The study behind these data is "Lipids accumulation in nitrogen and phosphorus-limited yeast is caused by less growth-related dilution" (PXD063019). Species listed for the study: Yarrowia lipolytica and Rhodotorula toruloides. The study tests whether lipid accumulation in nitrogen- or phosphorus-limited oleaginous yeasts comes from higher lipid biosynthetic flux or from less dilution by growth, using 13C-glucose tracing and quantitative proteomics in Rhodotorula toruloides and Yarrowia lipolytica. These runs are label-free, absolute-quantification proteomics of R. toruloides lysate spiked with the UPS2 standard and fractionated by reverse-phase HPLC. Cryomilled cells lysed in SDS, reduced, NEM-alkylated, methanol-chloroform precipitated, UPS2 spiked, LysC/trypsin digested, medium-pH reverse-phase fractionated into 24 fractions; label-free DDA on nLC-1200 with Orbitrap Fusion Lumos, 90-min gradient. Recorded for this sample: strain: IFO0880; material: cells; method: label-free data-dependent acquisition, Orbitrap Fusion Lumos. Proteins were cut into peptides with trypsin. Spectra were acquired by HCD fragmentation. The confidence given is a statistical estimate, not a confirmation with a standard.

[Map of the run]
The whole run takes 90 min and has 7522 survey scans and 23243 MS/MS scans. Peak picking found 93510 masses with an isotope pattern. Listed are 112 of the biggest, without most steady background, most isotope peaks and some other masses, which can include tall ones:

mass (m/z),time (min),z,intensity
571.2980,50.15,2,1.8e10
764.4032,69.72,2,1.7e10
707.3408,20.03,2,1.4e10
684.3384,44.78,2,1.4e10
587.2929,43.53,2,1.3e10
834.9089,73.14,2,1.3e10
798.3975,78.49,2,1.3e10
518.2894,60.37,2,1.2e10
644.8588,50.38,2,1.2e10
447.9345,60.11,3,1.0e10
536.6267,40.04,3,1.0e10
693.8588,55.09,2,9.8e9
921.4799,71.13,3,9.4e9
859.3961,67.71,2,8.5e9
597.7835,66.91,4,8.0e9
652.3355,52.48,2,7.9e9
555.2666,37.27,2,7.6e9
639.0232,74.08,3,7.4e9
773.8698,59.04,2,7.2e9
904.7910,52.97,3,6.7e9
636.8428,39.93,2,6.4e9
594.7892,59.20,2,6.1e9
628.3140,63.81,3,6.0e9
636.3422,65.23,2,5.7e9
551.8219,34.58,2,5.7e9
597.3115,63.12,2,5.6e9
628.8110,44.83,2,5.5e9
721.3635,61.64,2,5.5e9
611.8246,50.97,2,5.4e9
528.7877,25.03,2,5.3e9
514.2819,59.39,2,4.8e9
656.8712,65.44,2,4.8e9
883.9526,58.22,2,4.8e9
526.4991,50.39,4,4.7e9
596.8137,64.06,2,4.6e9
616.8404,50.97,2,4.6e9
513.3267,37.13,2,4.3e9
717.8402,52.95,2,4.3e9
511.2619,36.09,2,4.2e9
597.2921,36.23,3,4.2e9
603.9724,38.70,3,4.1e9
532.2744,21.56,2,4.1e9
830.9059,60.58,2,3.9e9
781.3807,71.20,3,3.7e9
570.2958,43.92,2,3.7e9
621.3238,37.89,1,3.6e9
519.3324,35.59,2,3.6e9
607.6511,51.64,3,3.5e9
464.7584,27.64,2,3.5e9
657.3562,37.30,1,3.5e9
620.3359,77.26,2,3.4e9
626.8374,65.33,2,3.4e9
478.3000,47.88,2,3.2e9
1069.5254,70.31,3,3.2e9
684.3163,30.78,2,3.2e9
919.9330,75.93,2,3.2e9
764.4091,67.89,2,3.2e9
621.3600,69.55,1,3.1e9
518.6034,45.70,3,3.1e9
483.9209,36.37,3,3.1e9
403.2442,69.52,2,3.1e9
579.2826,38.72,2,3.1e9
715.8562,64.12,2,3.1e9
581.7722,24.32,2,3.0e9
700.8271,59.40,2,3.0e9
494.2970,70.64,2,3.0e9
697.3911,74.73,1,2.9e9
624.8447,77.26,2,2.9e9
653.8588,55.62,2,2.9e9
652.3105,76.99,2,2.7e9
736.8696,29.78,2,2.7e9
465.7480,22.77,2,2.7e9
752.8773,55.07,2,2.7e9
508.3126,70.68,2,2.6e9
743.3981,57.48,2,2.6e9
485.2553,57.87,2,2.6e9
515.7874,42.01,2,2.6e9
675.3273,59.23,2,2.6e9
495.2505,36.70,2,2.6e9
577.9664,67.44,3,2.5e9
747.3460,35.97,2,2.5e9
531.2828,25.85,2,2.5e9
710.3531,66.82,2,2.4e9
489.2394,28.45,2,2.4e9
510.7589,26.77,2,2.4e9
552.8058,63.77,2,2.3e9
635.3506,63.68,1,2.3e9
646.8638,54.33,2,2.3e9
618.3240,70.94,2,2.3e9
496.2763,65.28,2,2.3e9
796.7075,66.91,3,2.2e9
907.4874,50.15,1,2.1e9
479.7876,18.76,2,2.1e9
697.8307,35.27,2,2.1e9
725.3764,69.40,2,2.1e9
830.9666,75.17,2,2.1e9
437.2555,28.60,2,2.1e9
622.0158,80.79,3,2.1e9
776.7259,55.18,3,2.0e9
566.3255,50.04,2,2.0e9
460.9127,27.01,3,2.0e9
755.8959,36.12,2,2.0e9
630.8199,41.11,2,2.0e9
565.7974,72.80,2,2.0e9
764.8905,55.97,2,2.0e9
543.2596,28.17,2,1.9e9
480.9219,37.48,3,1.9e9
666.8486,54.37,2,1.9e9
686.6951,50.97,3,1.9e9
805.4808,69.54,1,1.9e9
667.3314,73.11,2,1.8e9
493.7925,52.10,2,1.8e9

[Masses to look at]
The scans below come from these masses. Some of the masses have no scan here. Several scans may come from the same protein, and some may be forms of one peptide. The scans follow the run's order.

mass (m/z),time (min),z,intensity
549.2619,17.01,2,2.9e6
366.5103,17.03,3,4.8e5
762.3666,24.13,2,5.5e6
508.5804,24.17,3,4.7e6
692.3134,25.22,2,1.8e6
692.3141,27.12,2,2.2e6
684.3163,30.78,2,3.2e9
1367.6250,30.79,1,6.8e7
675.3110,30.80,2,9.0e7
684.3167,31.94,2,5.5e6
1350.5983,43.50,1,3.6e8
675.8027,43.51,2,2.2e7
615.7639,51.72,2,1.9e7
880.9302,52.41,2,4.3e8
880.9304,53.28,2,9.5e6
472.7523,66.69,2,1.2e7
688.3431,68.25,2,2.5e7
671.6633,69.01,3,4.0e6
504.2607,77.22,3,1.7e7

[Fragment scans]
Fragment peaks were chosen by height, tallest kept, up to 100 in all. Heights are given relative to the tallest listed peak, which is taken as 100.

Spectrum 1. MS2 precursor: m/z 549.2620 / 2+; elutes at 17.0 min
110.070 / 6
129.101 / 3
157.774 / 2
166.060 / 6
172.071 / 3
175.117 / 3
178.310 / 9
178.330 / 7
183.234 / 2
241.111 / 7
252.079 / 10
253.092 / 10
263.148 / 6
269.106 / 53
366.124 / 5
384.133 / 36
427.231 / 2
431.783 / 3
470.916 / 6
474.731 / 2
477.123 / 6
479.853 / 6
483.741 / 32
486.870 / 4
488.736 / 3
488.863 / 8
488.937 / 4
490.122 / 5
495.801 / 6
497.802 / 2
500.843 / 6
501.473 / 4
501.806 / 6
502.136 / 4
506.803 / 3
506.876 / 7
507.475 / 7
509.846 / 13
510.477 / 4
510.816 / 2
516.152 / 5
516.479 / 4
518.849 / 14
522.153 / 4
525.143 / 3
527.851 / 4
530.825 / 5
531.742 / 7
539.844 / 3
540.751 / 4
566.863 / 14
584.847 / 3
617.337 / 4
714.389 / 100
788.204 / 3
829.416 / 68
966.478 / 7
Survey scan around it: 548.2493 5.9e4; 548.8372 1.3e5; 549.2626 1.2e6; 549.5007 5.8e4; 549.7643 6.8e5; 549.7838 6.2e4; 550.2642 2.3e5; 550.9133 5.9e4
Sequences that fit:
#1 MHDPTQVNR | 0.99
Ions assigned:
110.070,imm H
175.117,y_1+
241.111,a_2+
253.092,internal-HD
269.106,b_2+
366.124,b_3-H2O+
384.133,b_3+
474.731,y_8-H2O++
483.741,y_8++
540.751,p-NH3++
617.337,y_5+
714.389,y_6+
829.416,y_7+
966.478,y_8+

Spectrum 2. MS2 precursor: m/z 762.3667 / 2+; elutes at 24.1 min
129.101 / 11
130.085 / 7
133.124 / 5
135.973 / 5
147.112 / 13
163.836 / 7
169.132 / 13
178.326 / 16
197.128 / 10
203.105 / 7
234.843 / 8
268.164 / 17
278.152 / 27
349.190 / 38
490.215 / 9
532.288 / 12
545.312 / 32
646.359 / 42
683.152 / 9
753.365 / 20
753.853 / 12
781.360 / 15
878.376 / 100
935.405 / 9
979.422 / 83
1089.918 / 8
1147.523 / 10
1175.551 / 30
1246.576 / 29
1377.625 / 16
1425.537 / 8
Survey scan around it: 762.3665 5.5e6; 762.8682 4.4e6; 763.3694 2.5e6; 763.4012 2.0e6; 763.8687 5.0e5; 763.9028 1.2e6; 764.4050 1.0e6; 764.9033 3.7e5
Sequences that fit:
#1 RQYSNNDTPVAMK | 0.90
Ions assigned:
129.101,y_1-H2O+
130.085,y_1-NH3+
147.112,y_1+
169.132,internal-PV-CO
197.128,internal-PV
268.164,internal-PVA
278.152,y_2+
349.190,y_3+
490.215,b_8++
545.312,y_5+
646.359,y_6+
753.365,p-H2O++
753.853,p-NH3++
878.376,b_7+
979.422,b_8+
1175.551,b_10+
1246.576,b_11+
1377.625,b_12+

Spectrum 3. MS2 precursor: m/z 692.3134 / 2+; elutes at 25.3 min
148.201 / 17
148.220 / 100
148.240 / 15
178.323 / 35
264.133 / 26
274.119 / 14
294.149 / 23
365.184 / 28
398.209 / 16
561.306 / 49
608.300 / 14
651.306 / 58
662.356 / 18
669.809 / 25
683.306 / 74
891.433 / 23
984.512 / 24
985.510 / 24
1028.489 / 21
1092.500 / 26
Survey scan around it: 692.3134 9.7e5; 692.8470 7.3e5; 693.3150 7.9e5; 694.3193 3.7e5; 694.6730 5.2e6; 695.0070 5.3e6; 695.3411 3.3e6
Sequences that fit:
#1 QYSNNDTPVAM[Oxidation]K | 0.99
Ions assigned:
264.133,a_2+
274.119,b_2-H2O+
294.149,y_2+
365.184,y_3+
561.306,y_5+
662.356,y_6+
683.306,p-H2O++
891.433,y_8+
1092.500,y_10+

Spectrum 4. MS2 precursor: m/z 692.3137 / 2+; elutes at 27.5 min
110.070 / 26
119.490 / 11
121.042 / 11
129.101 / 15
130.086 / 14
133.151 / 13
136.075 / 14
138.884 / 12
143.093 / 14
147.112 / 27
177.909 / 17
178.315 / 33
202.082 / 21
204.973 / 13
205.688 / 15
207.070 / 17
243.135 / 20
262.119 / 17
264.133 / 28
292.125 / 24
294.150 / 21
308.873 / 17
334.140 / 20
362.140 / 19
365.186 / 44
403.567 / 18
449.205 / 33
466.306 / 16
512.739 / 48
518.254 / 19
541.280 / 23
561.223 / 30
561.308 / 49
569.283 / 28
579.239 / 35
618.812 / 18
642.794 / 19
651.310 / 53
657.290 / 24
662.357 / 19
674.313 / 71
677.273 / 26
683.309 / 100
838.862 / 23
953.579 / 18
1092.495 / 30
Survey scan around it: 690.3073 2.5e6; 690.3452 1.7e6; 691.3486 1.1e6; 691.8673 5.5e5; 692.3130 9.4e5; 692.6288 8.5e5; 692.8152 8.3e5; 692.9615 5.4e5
Same precursor as scan 3, but 2 min later. Shared peaks include scan 3's y_2+, y_3+, y_5+, y_6+ and y_10+.
Sequences that fit:
#1 QYSNNDTPVAM[Oxidation]K | 0.99
Ions assigned:
130.086,y_1-NH3+
136.075,imm Y
147.112,y_1+
264.133,a_2+
292.125,b_2+
294.150,y_2+
362.140,b_3-NH3+
365.186,y_3+
561.308,y_5+
662.357,y_6+
683.309,p-H2O++
1092.495,y_10+

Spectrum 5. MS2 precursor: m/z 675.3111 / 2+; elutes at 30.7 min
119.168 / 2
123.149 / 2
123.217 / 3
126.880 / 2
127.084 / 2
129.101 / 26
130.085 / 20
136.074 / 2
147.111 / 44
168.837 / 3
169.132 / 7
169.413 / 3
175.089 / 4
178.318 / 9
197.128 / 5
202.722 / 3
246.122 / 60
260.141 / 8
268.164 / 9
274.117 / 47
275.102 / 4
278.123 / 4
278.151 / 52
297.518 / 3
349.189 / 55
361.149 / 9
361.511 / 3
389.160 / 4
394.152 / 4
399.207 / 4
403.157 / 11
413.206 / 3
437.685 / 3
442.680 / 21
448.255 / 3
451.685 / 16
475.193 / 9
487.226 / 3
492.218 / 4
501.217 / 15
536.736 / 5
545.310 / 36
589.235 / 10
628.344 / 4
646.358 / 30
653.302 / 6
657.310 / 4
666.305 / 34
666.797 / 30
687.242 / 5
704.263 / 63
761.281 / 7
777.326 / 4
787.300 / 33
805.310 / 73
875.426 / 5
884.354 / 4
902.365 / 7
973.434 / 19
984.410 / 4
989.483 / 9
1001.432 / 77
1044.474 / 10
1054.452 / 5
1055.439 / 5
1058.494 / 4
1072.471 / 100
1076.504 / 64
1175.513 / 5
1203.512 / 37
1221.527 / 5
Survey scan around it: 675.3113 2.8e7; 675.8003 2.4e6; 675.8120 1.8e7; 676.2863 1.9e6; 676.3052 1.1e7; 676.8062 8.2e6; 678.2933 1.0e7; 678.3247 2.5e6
Sequences that fit:
#1 QYS[Dehydrated]NNDTPVAMK | 0.50
Ions assigned:
129.101,y_1-H2O+
130.085,y_1-NH3+
136.074,imm Y
147.111,y_1+
169.132,internal-PV-CO
197.128,internal-PV
260.141,y_2-H2O+
268.164,internal-PVA
274.117,b_2-H2O+
275.102,b_2-NH3+
278.151,y_2+
349.189,y_3+
361.149,b_3+
399.207,internal-PVAM
448.255,y_4+
475.193,b_4+
545.310,y_5+
589.235,b_5+
628.344,y_6-H2O+
646.358,y_6+
666.305,p-H2O++
666.797,p-NH3++
687.242,b_6-NH3+
704.263,b_6+
787.300,b_7-H2O+
805.310,b_7+
875.426,y_8+
884.354,b_8-H2O+
902.365,b_8+
973.434,a_9+
984.410,b_9-NH3+
989.483,y_9+
1001.432,b_9+
1044.474,a_10+
1054.452,b_10-H2O+
1055.439,b_10-NH3+
1058.494,y_10+
1072.471,b_10+
1175.513,a_11+
1203.512,b_11+

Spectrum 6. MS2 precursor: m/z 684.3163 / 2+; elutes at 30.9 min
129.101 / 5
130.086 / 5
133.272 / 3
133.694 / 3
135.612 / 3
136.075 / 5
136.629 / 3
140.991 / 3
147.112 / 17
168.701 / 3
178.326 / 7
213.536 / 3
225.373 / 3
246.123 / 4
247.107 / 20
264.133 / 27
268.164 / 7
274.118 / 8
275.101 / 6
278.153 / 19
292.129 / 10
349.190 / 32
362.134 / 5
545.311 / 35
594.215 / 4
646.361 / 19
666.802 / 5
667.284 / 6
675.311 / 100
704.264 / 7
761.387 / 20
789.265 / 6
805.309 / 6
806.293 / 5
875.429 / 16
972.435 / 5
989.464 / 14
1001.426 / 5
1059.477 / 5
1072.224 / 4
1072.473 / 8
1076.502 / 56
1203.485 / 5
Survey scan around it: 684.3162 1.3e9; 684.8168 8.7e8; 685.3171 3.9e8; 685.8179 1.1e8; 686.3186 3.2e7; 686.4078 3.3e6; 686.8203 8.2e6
Relative to scan 3, this peptide measures about 15.99 Da lighter. Moved by the same mass: scan 3's y_2+ to 278.153, y_3+ to 349.190, y_5+ to 545.311, y_6+ to 646.361, y_8+ to 875.429.
Sequences that fit:
#1 QYSNNDTPVAMK | 0.99
Ions assigned:
129.101,y_1-H2O+
130.086,y_1-NH3+
136.075,imm Y
147.112,y_1+
264.133,a_2+
268.164,internal-PVA
274.118,b_2-H2O+
275.101,b_2-NH3+
278.153,y_2+
292.129,b_2+
349.190,y_3+
362.134,b_3-NH3+
545.311,y_5+
646.361,y_6+
675.311,p-H2O++
704.264,b_6-H2O+
761.387,y_7+
805.309,b_7-H2O+
806.293,b_7-NH3+
875.429,y_8+
972.435,y_9-NH3+
989.464,y_9+
1001.426,b_9-H2O+
1059.477,y_10-NH3+
1072.473,b_10-H2O+
1076.502,y_10+

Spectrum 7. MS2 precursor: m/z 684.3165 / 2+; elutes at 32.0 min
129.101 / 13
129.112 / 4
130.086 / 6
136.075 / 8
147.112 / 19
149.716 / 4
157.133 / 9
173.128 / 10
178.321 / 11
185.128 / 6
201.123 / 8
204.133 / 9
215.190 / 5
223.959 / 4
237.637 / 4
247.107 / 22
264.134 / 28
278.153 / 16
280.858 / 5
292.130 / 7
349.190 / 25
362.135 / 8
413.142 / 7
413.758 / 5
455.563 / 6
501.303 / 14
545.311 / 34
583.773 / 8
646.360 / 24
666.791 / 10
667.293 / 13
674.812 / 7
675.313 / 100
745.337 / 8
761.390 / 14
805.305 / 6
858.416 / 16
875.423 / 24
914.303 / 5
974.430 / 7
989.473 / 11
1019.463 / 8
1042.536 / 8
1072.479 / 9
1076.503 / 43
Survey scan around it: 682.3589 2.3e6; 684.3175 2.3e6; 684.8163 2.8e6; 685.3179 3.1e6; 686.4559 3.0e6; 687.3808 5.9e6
Same precursor as scan 6. Recurring here: scan 6's y_2+, y_3+, y_5+, y_6+, y_7+, y_8+, y_9+ and y_10+.
Sequences that fit:
#1 QYSNNDTPVAMK | 0.99
Ions assigned:
129.101,y_1-H2O+
130.086,y_1-NH3+
136.075,imm Y
147.112,y_1+
264.134,a_2+
278.153,y_2+
292.130,b_2+
349.190,y_3+
362.135,b_3-NH3+
545.311,y_5+
646.360,y_6+
675.313,p-H2O++
761.390,y_7+
805.305,b_7-H2O+
875.423,y_8+
989.473,y_9+
1072.479,b_10-H2O+
1076.503,y_10+

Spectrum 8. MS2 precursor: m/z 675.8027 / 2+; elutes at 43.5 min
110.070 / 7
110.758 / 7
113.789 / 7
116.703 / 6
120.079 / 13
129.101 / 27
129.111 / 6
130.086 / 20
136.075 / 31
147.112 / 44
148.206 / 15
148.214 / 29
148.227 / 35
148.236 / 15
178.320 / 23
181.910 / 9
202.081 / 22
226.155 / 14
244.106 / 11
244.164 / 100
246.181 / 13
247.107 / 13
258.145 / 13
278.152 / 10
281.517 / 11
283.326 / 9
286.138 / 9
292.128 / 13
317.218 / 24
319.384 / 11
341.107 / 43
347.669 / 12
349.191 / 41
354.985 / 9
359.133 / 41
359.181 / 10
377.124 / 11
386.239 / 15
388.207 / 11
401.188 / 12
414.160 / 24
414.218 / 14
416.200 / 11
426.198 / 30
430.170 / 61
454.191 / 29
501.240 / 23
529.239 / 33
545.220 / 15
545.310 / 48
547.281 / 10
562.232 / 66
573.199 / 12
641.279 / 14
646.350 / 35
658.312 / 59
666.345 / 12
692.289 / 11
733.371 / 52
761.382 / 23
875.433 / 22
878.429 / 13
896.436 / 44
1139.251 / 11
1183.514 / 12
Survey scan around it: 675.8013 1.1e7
Compared with scan 6, this peptide measures about 17.03 Da lighter. Shared peaks include that scan's y_1+, y_2+, y_3+, y_5+, y_6+, y_7+ and y_8+.
Sequences that fit:
#1 [Gln->pyro-Glu]-QYSNNDTPVAMK | 0.99
Ions assigned:
129.101,y_1-H2O+
130.086,y_1-NH3+
136.075,imm Y
147.112,y_1+
247.107,a_2+
278.152,y_2+
349.191,y_3+
545.310,y_5+
573.199,b_5-NH3+
646.350,y_6+
761.382,y_7+
875.433,y_8+

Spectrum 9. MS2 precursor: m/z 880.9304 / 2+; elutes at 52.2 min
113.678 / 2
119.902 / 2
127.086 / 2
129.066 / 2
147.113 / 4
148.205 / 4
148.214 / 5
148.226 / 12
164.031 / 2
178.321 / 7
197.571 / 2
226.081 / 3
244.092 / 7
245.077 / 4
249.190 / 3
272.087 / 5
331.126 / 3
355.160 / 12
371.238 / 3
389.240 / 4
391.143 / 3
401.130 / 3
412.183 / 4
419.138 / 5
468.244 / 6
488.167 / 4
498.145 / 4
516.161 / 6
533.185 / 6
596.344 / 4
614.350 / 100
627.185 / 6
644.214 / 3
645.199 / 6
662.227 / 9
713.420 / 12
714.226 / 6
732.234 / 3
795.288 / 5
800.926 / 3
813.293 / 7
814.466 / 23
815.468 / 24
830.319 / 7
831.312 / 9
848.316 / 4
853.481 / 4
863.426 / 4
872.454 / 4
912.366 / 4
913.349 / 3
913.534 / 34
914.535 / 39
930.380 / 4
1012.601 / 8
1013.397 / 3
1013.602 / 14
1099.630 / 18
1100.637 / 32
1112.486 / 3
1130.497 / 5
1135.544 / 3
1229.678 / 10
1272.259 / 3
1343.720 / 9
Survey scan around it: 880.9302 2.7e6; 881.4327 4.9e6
Sequences that fit:
#1 SSDENESVVTVPGAEIK | 0.99
Ions assigned:
129.066,internal-GA
147.113,y_1+
226.081,internal-EN-H2O
244.092,internal-EN
245.077,internal-DE
272.087,b_3-H2O+
331.126,internal-NES
355.160,internal-PGAE
389.240,y_3+
391.143,a_4+
401.130,b_4-H2O+
419.138,b_4+
468.244,internal-PGAEI
516.161,b_5-NH3+
533.185,b_5+
596.344,y_6-H2O+
614.350,y_6+
644.214,b_6-H2O+
645.199,b_6-NH3+
662.227,b_6+
713.420,y_7+
732.234,b_7-NH3+
814.466,y_8+
815.468,y_8+ M+1
830.319,b_8-H2O+
848.316,b_8+
913.534,y_9+
914.535,y_9+ M+1
930.380,b_9-NH3+
1012.601,y_10+
1099.630,y_11+
1130.497,b_11-NH3+

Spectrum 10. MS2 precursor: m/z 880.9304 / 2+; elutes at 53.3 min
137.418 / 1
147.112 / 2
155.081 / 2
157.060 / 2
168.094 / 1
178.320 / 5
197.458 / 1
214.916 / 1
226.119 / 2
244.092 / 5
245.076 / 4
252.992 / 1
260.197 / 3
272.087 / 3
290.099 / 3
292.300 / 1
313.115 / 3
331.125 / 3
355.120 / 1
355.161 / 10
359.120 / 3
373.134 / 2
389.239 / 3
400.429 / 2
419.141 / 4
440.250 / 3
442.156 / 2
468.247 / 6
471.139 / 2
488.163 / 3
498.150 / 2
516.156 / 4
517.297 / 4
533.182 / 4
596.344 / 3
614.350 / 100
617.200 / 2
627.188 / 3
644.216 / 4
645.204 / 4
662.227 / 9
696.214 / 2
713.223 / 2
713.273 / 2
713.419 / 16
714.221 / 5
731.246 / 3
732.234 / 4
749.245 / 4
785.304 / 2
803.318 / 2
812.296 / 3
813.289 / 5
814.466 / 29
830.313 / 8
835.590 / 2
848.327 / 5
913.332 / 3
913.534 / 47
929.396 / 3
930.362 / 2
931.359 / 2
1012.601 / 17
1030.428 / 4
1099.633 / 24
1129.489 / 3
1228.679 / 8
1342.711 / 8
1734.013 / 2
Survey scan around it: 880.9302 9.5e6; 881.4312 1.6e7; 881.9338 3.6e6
Same precursor as scan 9. Recurring here: scan 9's y_1+, y_3+, y_6+, y_7+, y_8+, y_9+, y_10+ and y_11+.
Sequences that fit:
#1 SSDENESVVTVPGAEIK | 0.99
Ions assigned:
147.112,y_1+
155.081,internal-PG
157.060,b_2-H2O+
226.119,internal-PGA
244.092,internal-EN
245.076,internal-DE
260.197,y_2+
272.087,b_3-H2O+
290.099,b_3+
313.115,internal-NES-H2O
331.125,internal-NES
355.161,internal-PGAE
359.120,internal-DEN
373.134,internal-ENE
389.239,y_3+
419.141,b_4+
468.247,internal-PGAEI
488.163,internal-DENE
516.156,b_5-NH3+
517.297,y_5+
533.182,b_5+
596.344,y_6-H2O+
614.350,y_6+
644.216,b_6-H2O+
645.204,b_6-NH3+
662.227,b_6+
713.419,y_7+
731.246,b_7-H2O+
732.234,b_7-NH3+
814.466,y_8+
830.313,b_8-H2O+
848.327,b_8+
913.534,y_9+
930.362,b_9-NH3+
931.359,b_9-NH3+ M+1
1012.601,y_10+
1030.428,b_10-H2O+
1099.633,y_11+
1129.489,b_11-H2O+
1228.679,y_12+
1342.711,y_13+

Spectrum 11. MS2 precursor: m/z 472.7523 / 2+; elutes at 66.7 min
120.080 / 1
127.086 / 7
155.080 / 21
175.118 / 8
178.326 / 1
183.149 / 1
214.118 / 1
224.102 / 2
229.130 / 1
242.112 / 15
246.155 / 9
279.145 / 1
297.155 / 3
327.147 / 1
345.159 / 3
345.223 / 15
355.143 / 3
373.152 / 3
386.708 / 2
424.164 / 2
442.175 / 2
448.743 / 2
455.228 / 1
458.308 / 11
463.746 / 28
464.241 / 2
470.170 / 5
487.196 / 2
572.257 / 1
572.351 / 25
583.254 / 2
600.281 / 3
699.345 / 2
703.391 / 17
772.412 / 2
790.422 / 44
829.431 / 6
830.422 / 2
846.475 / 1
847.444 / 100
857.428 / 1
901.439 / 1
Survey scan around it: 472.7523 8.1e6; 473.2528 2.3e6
Sequences that fit:
#1 QM[Oxidation]PNLGLR | 0.60
Ions assigned:
175.118,y_1+
345.159,a_3+
345.223,y_3+
355.143,b_3-H2O+
373.152,b_3+
458.308,y_4+
463.746,p-H2O++
464.241,p-NH3++
470.170,b_4-NH3+
487.196,b_4+
572.351,y_5+
583.254,b_5-NH3+
600.281,b_5+

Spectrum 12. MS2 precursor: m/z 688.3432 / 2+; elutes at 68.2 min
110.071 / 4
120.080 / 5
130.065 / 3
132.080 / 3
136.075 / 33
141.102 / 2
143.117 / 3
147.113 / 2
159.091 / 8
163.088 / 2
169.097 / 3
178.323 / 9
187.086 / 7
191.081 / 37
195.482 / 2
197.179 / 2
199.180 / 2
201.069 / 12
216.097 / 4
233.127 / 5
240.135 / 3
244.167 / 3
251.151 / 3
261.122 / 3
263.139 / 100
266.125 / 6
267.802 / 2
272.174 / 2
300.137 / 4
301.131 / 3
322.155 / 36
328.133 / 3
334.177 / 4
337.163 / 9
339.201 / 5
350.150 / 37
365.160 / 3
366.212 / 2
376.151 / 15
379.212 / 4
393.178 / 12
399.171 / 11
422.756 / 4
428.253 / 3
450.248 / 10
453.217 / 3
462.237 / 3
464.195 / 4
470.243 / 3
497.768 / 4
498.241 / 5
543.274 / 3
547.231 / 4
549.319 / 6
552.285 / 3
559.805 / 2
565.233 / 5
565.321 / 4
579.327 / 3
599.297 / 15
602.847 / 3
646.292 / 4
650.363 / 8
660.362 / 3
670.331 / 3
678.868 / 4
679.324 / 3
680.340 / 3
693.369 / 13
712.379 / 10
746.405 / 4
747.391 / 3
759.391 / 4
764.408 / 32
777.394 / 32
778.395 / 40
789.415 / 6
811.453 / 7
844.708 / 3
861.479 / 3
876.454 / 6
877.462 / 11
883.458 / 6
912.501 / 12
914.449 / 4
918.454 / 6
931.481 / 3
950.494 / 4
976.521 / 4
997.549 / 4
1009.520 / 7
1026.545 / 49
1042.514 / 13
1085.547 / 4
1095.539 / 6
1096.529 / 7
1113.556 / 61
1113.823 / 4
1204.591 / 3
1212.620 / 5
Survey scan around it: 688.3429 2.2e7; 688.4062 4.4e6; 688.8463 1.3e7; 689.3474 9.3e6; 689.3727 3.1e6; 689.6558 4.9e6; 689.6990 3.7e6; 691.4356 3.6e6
Sequences that fit:
#1 YWNTVIHQAPF | 0.99
Ions assigned:
110.071,imm H
120.080,imm F
136.075,imm Y
141.102,internal-AP-CO
159.091,imm W
169.097,internal-AP
216.097,internal-NT
251.151,internal-IH
263.139,y_2+
266.125,internal-HQ
301.131,internal-WN
322.155,a_2+
334.177,y_3+
337.163,internal-HQA
350.150,b_2+
379.212,internal-IHQ
428.253,internal-NTVI
450.248,internal-IHQA
462.237,y_4+
464.195,b_3+
547.231,b_4-H2O+
565.233,b_4+
599.297,y_5+
646.292,b_5-H2O+
712.379,y_6+
759.391,b_6-H2O+
777.394,b_6+
811.453,y_7+
912.501,y_8+
914.449,b_7+
1009.520,y_9-NH3+
1026.545,y_9+
1042.514,b_8+
1095.539,b_9-H2O+
1096.529,b_9-NH3+
1113.556,b_9+
1212.620,y_10+

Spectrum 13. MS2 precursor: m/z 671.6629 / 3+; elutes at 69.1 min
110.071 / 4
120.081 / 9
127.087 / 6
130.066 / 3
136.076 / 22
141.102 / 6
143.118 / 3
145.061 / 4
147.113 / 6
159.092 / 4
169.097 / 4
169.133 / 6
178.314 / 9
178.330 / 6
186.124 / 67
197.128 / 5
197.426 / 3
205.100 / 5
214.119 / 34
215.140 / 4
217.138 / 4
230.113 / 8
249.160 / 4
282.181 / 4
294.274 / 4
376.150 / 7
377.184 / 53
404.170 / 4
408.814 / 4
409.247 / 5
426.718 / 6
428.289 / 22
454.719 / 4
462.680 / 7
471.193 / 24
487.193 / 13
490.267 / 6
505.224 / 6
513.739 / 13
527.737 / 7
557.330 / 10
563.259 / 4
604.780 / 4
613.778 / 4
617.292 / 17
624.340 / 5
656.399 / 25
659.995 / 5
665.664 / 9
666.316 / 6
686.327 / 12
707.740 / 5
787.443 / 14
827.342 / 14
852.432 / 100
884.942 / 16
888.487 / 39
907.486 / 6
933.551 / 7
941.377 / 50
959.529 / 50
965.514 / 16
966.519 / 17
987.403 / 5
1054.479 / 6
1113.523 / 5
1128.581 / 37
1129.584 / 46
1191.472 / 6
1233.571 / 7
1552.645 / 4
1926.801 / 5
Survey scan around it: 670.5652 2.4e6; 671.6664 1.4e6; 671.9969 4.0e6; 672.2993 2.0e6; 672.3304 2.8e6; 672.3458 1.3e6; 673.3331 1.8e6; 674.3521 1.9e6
Sequences that fit:
#1 DAHYPDQNIATMVEPLAK | 0.99
Ions assigned:
110.071,imm H
136.076,imm Y
147.113,y_1+
282.181,internal-PLA
376.150,internal-YPD
428.289,y_4+
462.680,b_8-NH3++
471.193,b_8++
487.193,b_4+
527.737,b_9++
557.330,y_5+
563.259,b_10++
604.780,b_11-H2O++
613.778,b_11++
656.399,y_6+
665.664,p-H2O+++
787.443,y_7+
827.342,b_7+
888.487,y_8+
941.377,b_8+
959.529,y_9+
1054.479,b_9+
Likely co-fragmented peptide: NVYIPMGYLSGK [z=2] - b_2+ 214.119, b_3+ 377.184, b_4+ 490.267, y_6+ 624.340, y_8+ 852.432, y_9+ 965.514, y_10+ 1128.581

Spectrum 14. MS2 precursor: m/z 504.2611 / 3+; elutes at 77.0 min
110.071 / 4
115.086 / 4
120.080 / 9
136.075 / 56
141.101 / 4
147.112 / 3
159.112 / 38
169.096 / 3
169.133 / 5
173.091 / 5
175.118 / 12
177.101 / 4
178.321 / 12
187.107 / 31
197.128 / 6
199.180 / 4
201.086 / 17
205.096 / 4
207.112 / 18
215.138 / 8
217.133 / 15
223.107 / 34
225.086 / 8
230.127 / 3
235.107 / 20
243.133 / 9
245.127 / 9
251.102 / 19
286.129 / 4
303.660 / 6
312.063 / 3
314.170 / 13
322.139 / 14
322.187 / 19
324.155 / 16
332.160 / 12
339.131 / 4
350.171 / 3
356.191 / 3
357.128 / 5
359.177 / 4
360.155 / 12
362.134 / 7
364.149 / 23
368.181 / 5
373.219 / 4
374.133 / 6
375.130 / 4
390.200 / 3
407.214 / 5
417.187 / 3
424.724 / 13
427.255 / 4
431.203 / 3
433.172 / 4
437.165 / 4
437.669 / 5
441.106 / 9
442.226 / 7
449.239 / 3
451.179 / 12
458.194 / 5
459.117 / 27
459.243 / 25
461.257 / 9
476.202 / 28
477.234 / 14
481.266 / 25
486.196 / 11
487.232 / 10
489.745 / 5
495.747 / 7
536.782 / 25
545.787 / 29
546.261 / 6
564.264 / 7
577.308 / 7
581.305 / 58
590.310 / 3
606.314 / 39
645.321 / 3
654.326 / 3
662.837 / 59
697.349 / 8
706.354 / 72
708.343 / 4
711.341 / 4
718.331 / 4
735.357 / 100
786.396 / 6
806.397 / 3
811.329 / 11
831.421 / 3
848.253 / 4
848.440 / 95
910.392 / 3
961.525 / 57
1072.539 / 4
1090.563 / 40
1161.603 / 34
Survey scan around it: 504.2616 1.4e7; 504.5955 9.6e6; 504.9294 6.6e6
Sequences that fit:
#1 VSYAELIEFHFR | 0.99
Ions assigned:
110.071,imm H
120.080,imm F
136.075,imm Y
159.112,a_2+
169.096,b_2-H2O+
173.091,internal-AE-CO
175.118,y_1+
187.107,b_2+
201.086,internal-AE
207.112,internal-YA-CO
215.138,internal-EL-CO
223.107,internal-SY-CO
230.127,y_3++
235.107,internal-YA
243.133,internal-EL
251.102,internal-SY
303.660,y_4++
314.170,internal-AEL
322.139,internal-SYA
322.187,y_2+
332.160,b_3-H2O+
350.171,b_3+
359.177,y_5-H2O++
364.149,internal-YAE
368.181,y_5++
390.200,internal-IEF
424.724,y_6++
427.255,internal-AELI
442.226,y_10+++
451.179,internal-SYAE
459.243,y_3+
477.234,internal-YAEL
481.266,y_7++
536.782,y_8-H2O++
545.787,y_8++
581.305,y_9++
606.314,y_4+
645.321,b_6-H2O+
654.326,y_10-NH3++
662.837,y_10++
697.349,y_11-H2O++
706.354,y_11++
718.331,y_5-NH3+
735.357,y_5+
831.421,y_6-NH3+
848.440,y_6+
961.525,y_7+
1090.563,y_8+
1161.603,y_9+

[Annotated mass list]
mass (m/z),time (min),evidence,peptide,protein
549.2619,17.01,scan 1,MHDPTQVNR,peptide-methionine (S)-S-oxide reductase (A0A2T0A553)
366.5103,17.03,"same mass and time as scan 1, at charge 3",MHDPTQVNR,peptide-methionine (S)-S-oxide reductase (A0A2T0A553)
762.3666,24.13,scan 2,RQYSNNDTPVAMK,BY PROTMAP: gi|472582181|gb|EMS19877.1| elongation factor 1-gamma [Rhodosporidium toruloides NP11] gi|647399716|emb|CDR44662.1| RHTO0S09e07470g1_1 [Rhodosporidium toruloides] (A0A0K3CLU9)
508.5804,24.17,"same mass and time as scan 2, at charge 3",RQYSNNDTPVAMK,BY PROTMAP: gi|472582181|gb|EMS19877.1| elongation factor 1-gamma [Rhodosporidium toruloides NP11] gi|647399716|emb|CDR44662.1| RHTO0S09e07470g1_1 [Rhodosporidium toruloides] (A0A0K3CLU9)
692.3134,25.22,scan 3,QYSNNDTPVAM[Oxidation]K,BY PROTMAP: gi|472582181|gb|EMS19877.1| elongation factor 1-gamma [Rhodosporidium toruloides NP11] gi|647399716|emb|CDR44662.1| RHTO0S09e07470g1_1 [Rhodosporidium toruloides] (A0A0K3CLU9)
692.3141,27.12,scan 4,QYSNNDTPVAM[Oxidation]K,BY PROTMAP: gi|472582181|gb|EMS19877.1| elongation factor 1-gamma [Rhodosporidium toruloides NP11] gi|647399716|emb|CDR44662.1| RHTO0S09e07470g1_1 [Rhodosporidium toruloides] (A0A0K3CLU9)
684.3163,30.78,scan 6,QYSNNDTPVAMK,BY PROTMAP: gi|472582181|gb|EMS19877.1| elongation factor 1-gamma [Rhodosporidium toruloides NP11] gi|647399716|emb|CDR44662.1| RHTO0S09e07470g1_1 [Rhodosporidium toruloides] (A0A0K3CLU9)
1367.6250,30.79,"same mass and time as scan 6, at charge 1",QYSNNDTPVAMK,BY PROTMAP: gi|472582181|gb|EMS19877.1| elongation factor 1-gamma [Rhodosporidium toruloides NP11] gi|647399716|emb|CDR44662.1| RHTO0S09e07470g1_1 [Rhodosporidium toruloides] (A0A0K3CLU9)
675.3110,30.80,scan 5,QYS[Dehydrated]NNDTPVAMK (only a guess),"BY PROTMAP: gi|472582181|gb|EMS19877.1| elongation factor 1-gamma [Rhodosporidium toruloides NP11] gi|647399716|emb|CDR44662.1| RHTO0S09e07470g1_1 [Rhodosporidium toruloides] (A0A0K3CLU9), if the peptide is right"
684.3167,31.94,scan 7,QYSNNDTPVAMK,BY PROTMAP: gi|472582181|gb|EMS19877.1| elongation factor 1-gamma [Rhodosporidium toruloides NP11] gi|647399716|emb|CDR44662.1| RHTO0S09e07470g1_1 [Rhodosporidium toruloides] (A0A0K3CLU9)
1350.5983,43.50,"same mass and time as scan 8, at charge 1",[Gln->pyro-Glu]-QYSNNDTPVAMK,BY PROTMAP: gi|472582181|gb|EMS19877.1| elongation factor 1-gamma [Rhodosporidium toruloides NP11] gi|647399716|emb|CDR44662.1| RHTO0S09e07470g1_1 [Rhodosporidium toruloides] (A0A0K3CLU9)
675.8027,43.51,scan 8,[Gln->pyro-Glu]-QYSNNDTPVAMK,BY PROTMAP: gi|472582181|gb|EMS19877.1| elongation factor 1-gamma [Rhodosporidium toruloides NP11] gi|647399716|emb|CDR44662.1| RHTO0S09e07470g1_1 [Rhodosporidium toruloides] (A0A0K3CLU9)
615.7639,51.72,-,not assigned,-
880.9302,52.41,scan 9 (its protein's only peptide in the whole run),SSDENESVVTVPGAEIK,FACT complex subunit POB3 (A0A061BEP3) (rests on one peptide)
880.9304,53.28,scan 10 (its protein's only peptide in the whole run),SSDENESVVTVPGAEIK,FACT complex subunit POB3 (A0A061BEP3) (rests on one peptide)
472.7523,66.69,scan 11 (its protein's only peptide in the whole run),QM[Oxidation]PNLGLR (uncertain),"RHTO0S09e01288g1_1 (A0A061BB98), if the peptide is right (rests on one peptide)"
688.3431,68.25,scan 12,YWNTVIHQAPF,BY PROTMAP: gi|472582181|gb|EMS19877.1| elongation factor 1-gamma [Rhodosporidium toruloides NP11] gi|647399716|emb|CDR44662.1| RHTO0S09e07470g1_1 [Rhodosporidium toruloides] (A0A0K3CLU9)
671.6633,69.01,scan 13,DAHYPDQNIATMVEPLAK,peptide-methionine (S)-S-oxide reductase (A0A2T0A553)
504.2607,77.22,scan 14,VSYAELIEFHFR,peptide-methionine (S)-S-oxide reductase (A0A2T0A553)

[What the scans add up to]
- Scans 1, 13 and 14: 3 peptides of peptide-methionine (S)-S-oxide reductase (AAT19DRAFT_15902, A0A2T0A553). These scans cover residues 127-147 and 180-197 of its 225 residues.
- Scans 2, 3, 4, 6, 7, 8 and 12: 3 peptides of BY PROTMAP: gi|472582181|gb|EMS19877.1| elongation factor 1-gamma [Rhodosporidium toruloides NP11] gi|647399716|emb|CDR44662.1| RHTO0S09e07470g1_1 [Rhodosporidium toruloides] (FGENESH: predicted gene_11.39, A0A0K3CLU9). These scans cover residues 190-200 and 275-287 of its 410 residues. Scan 5 may belong here too.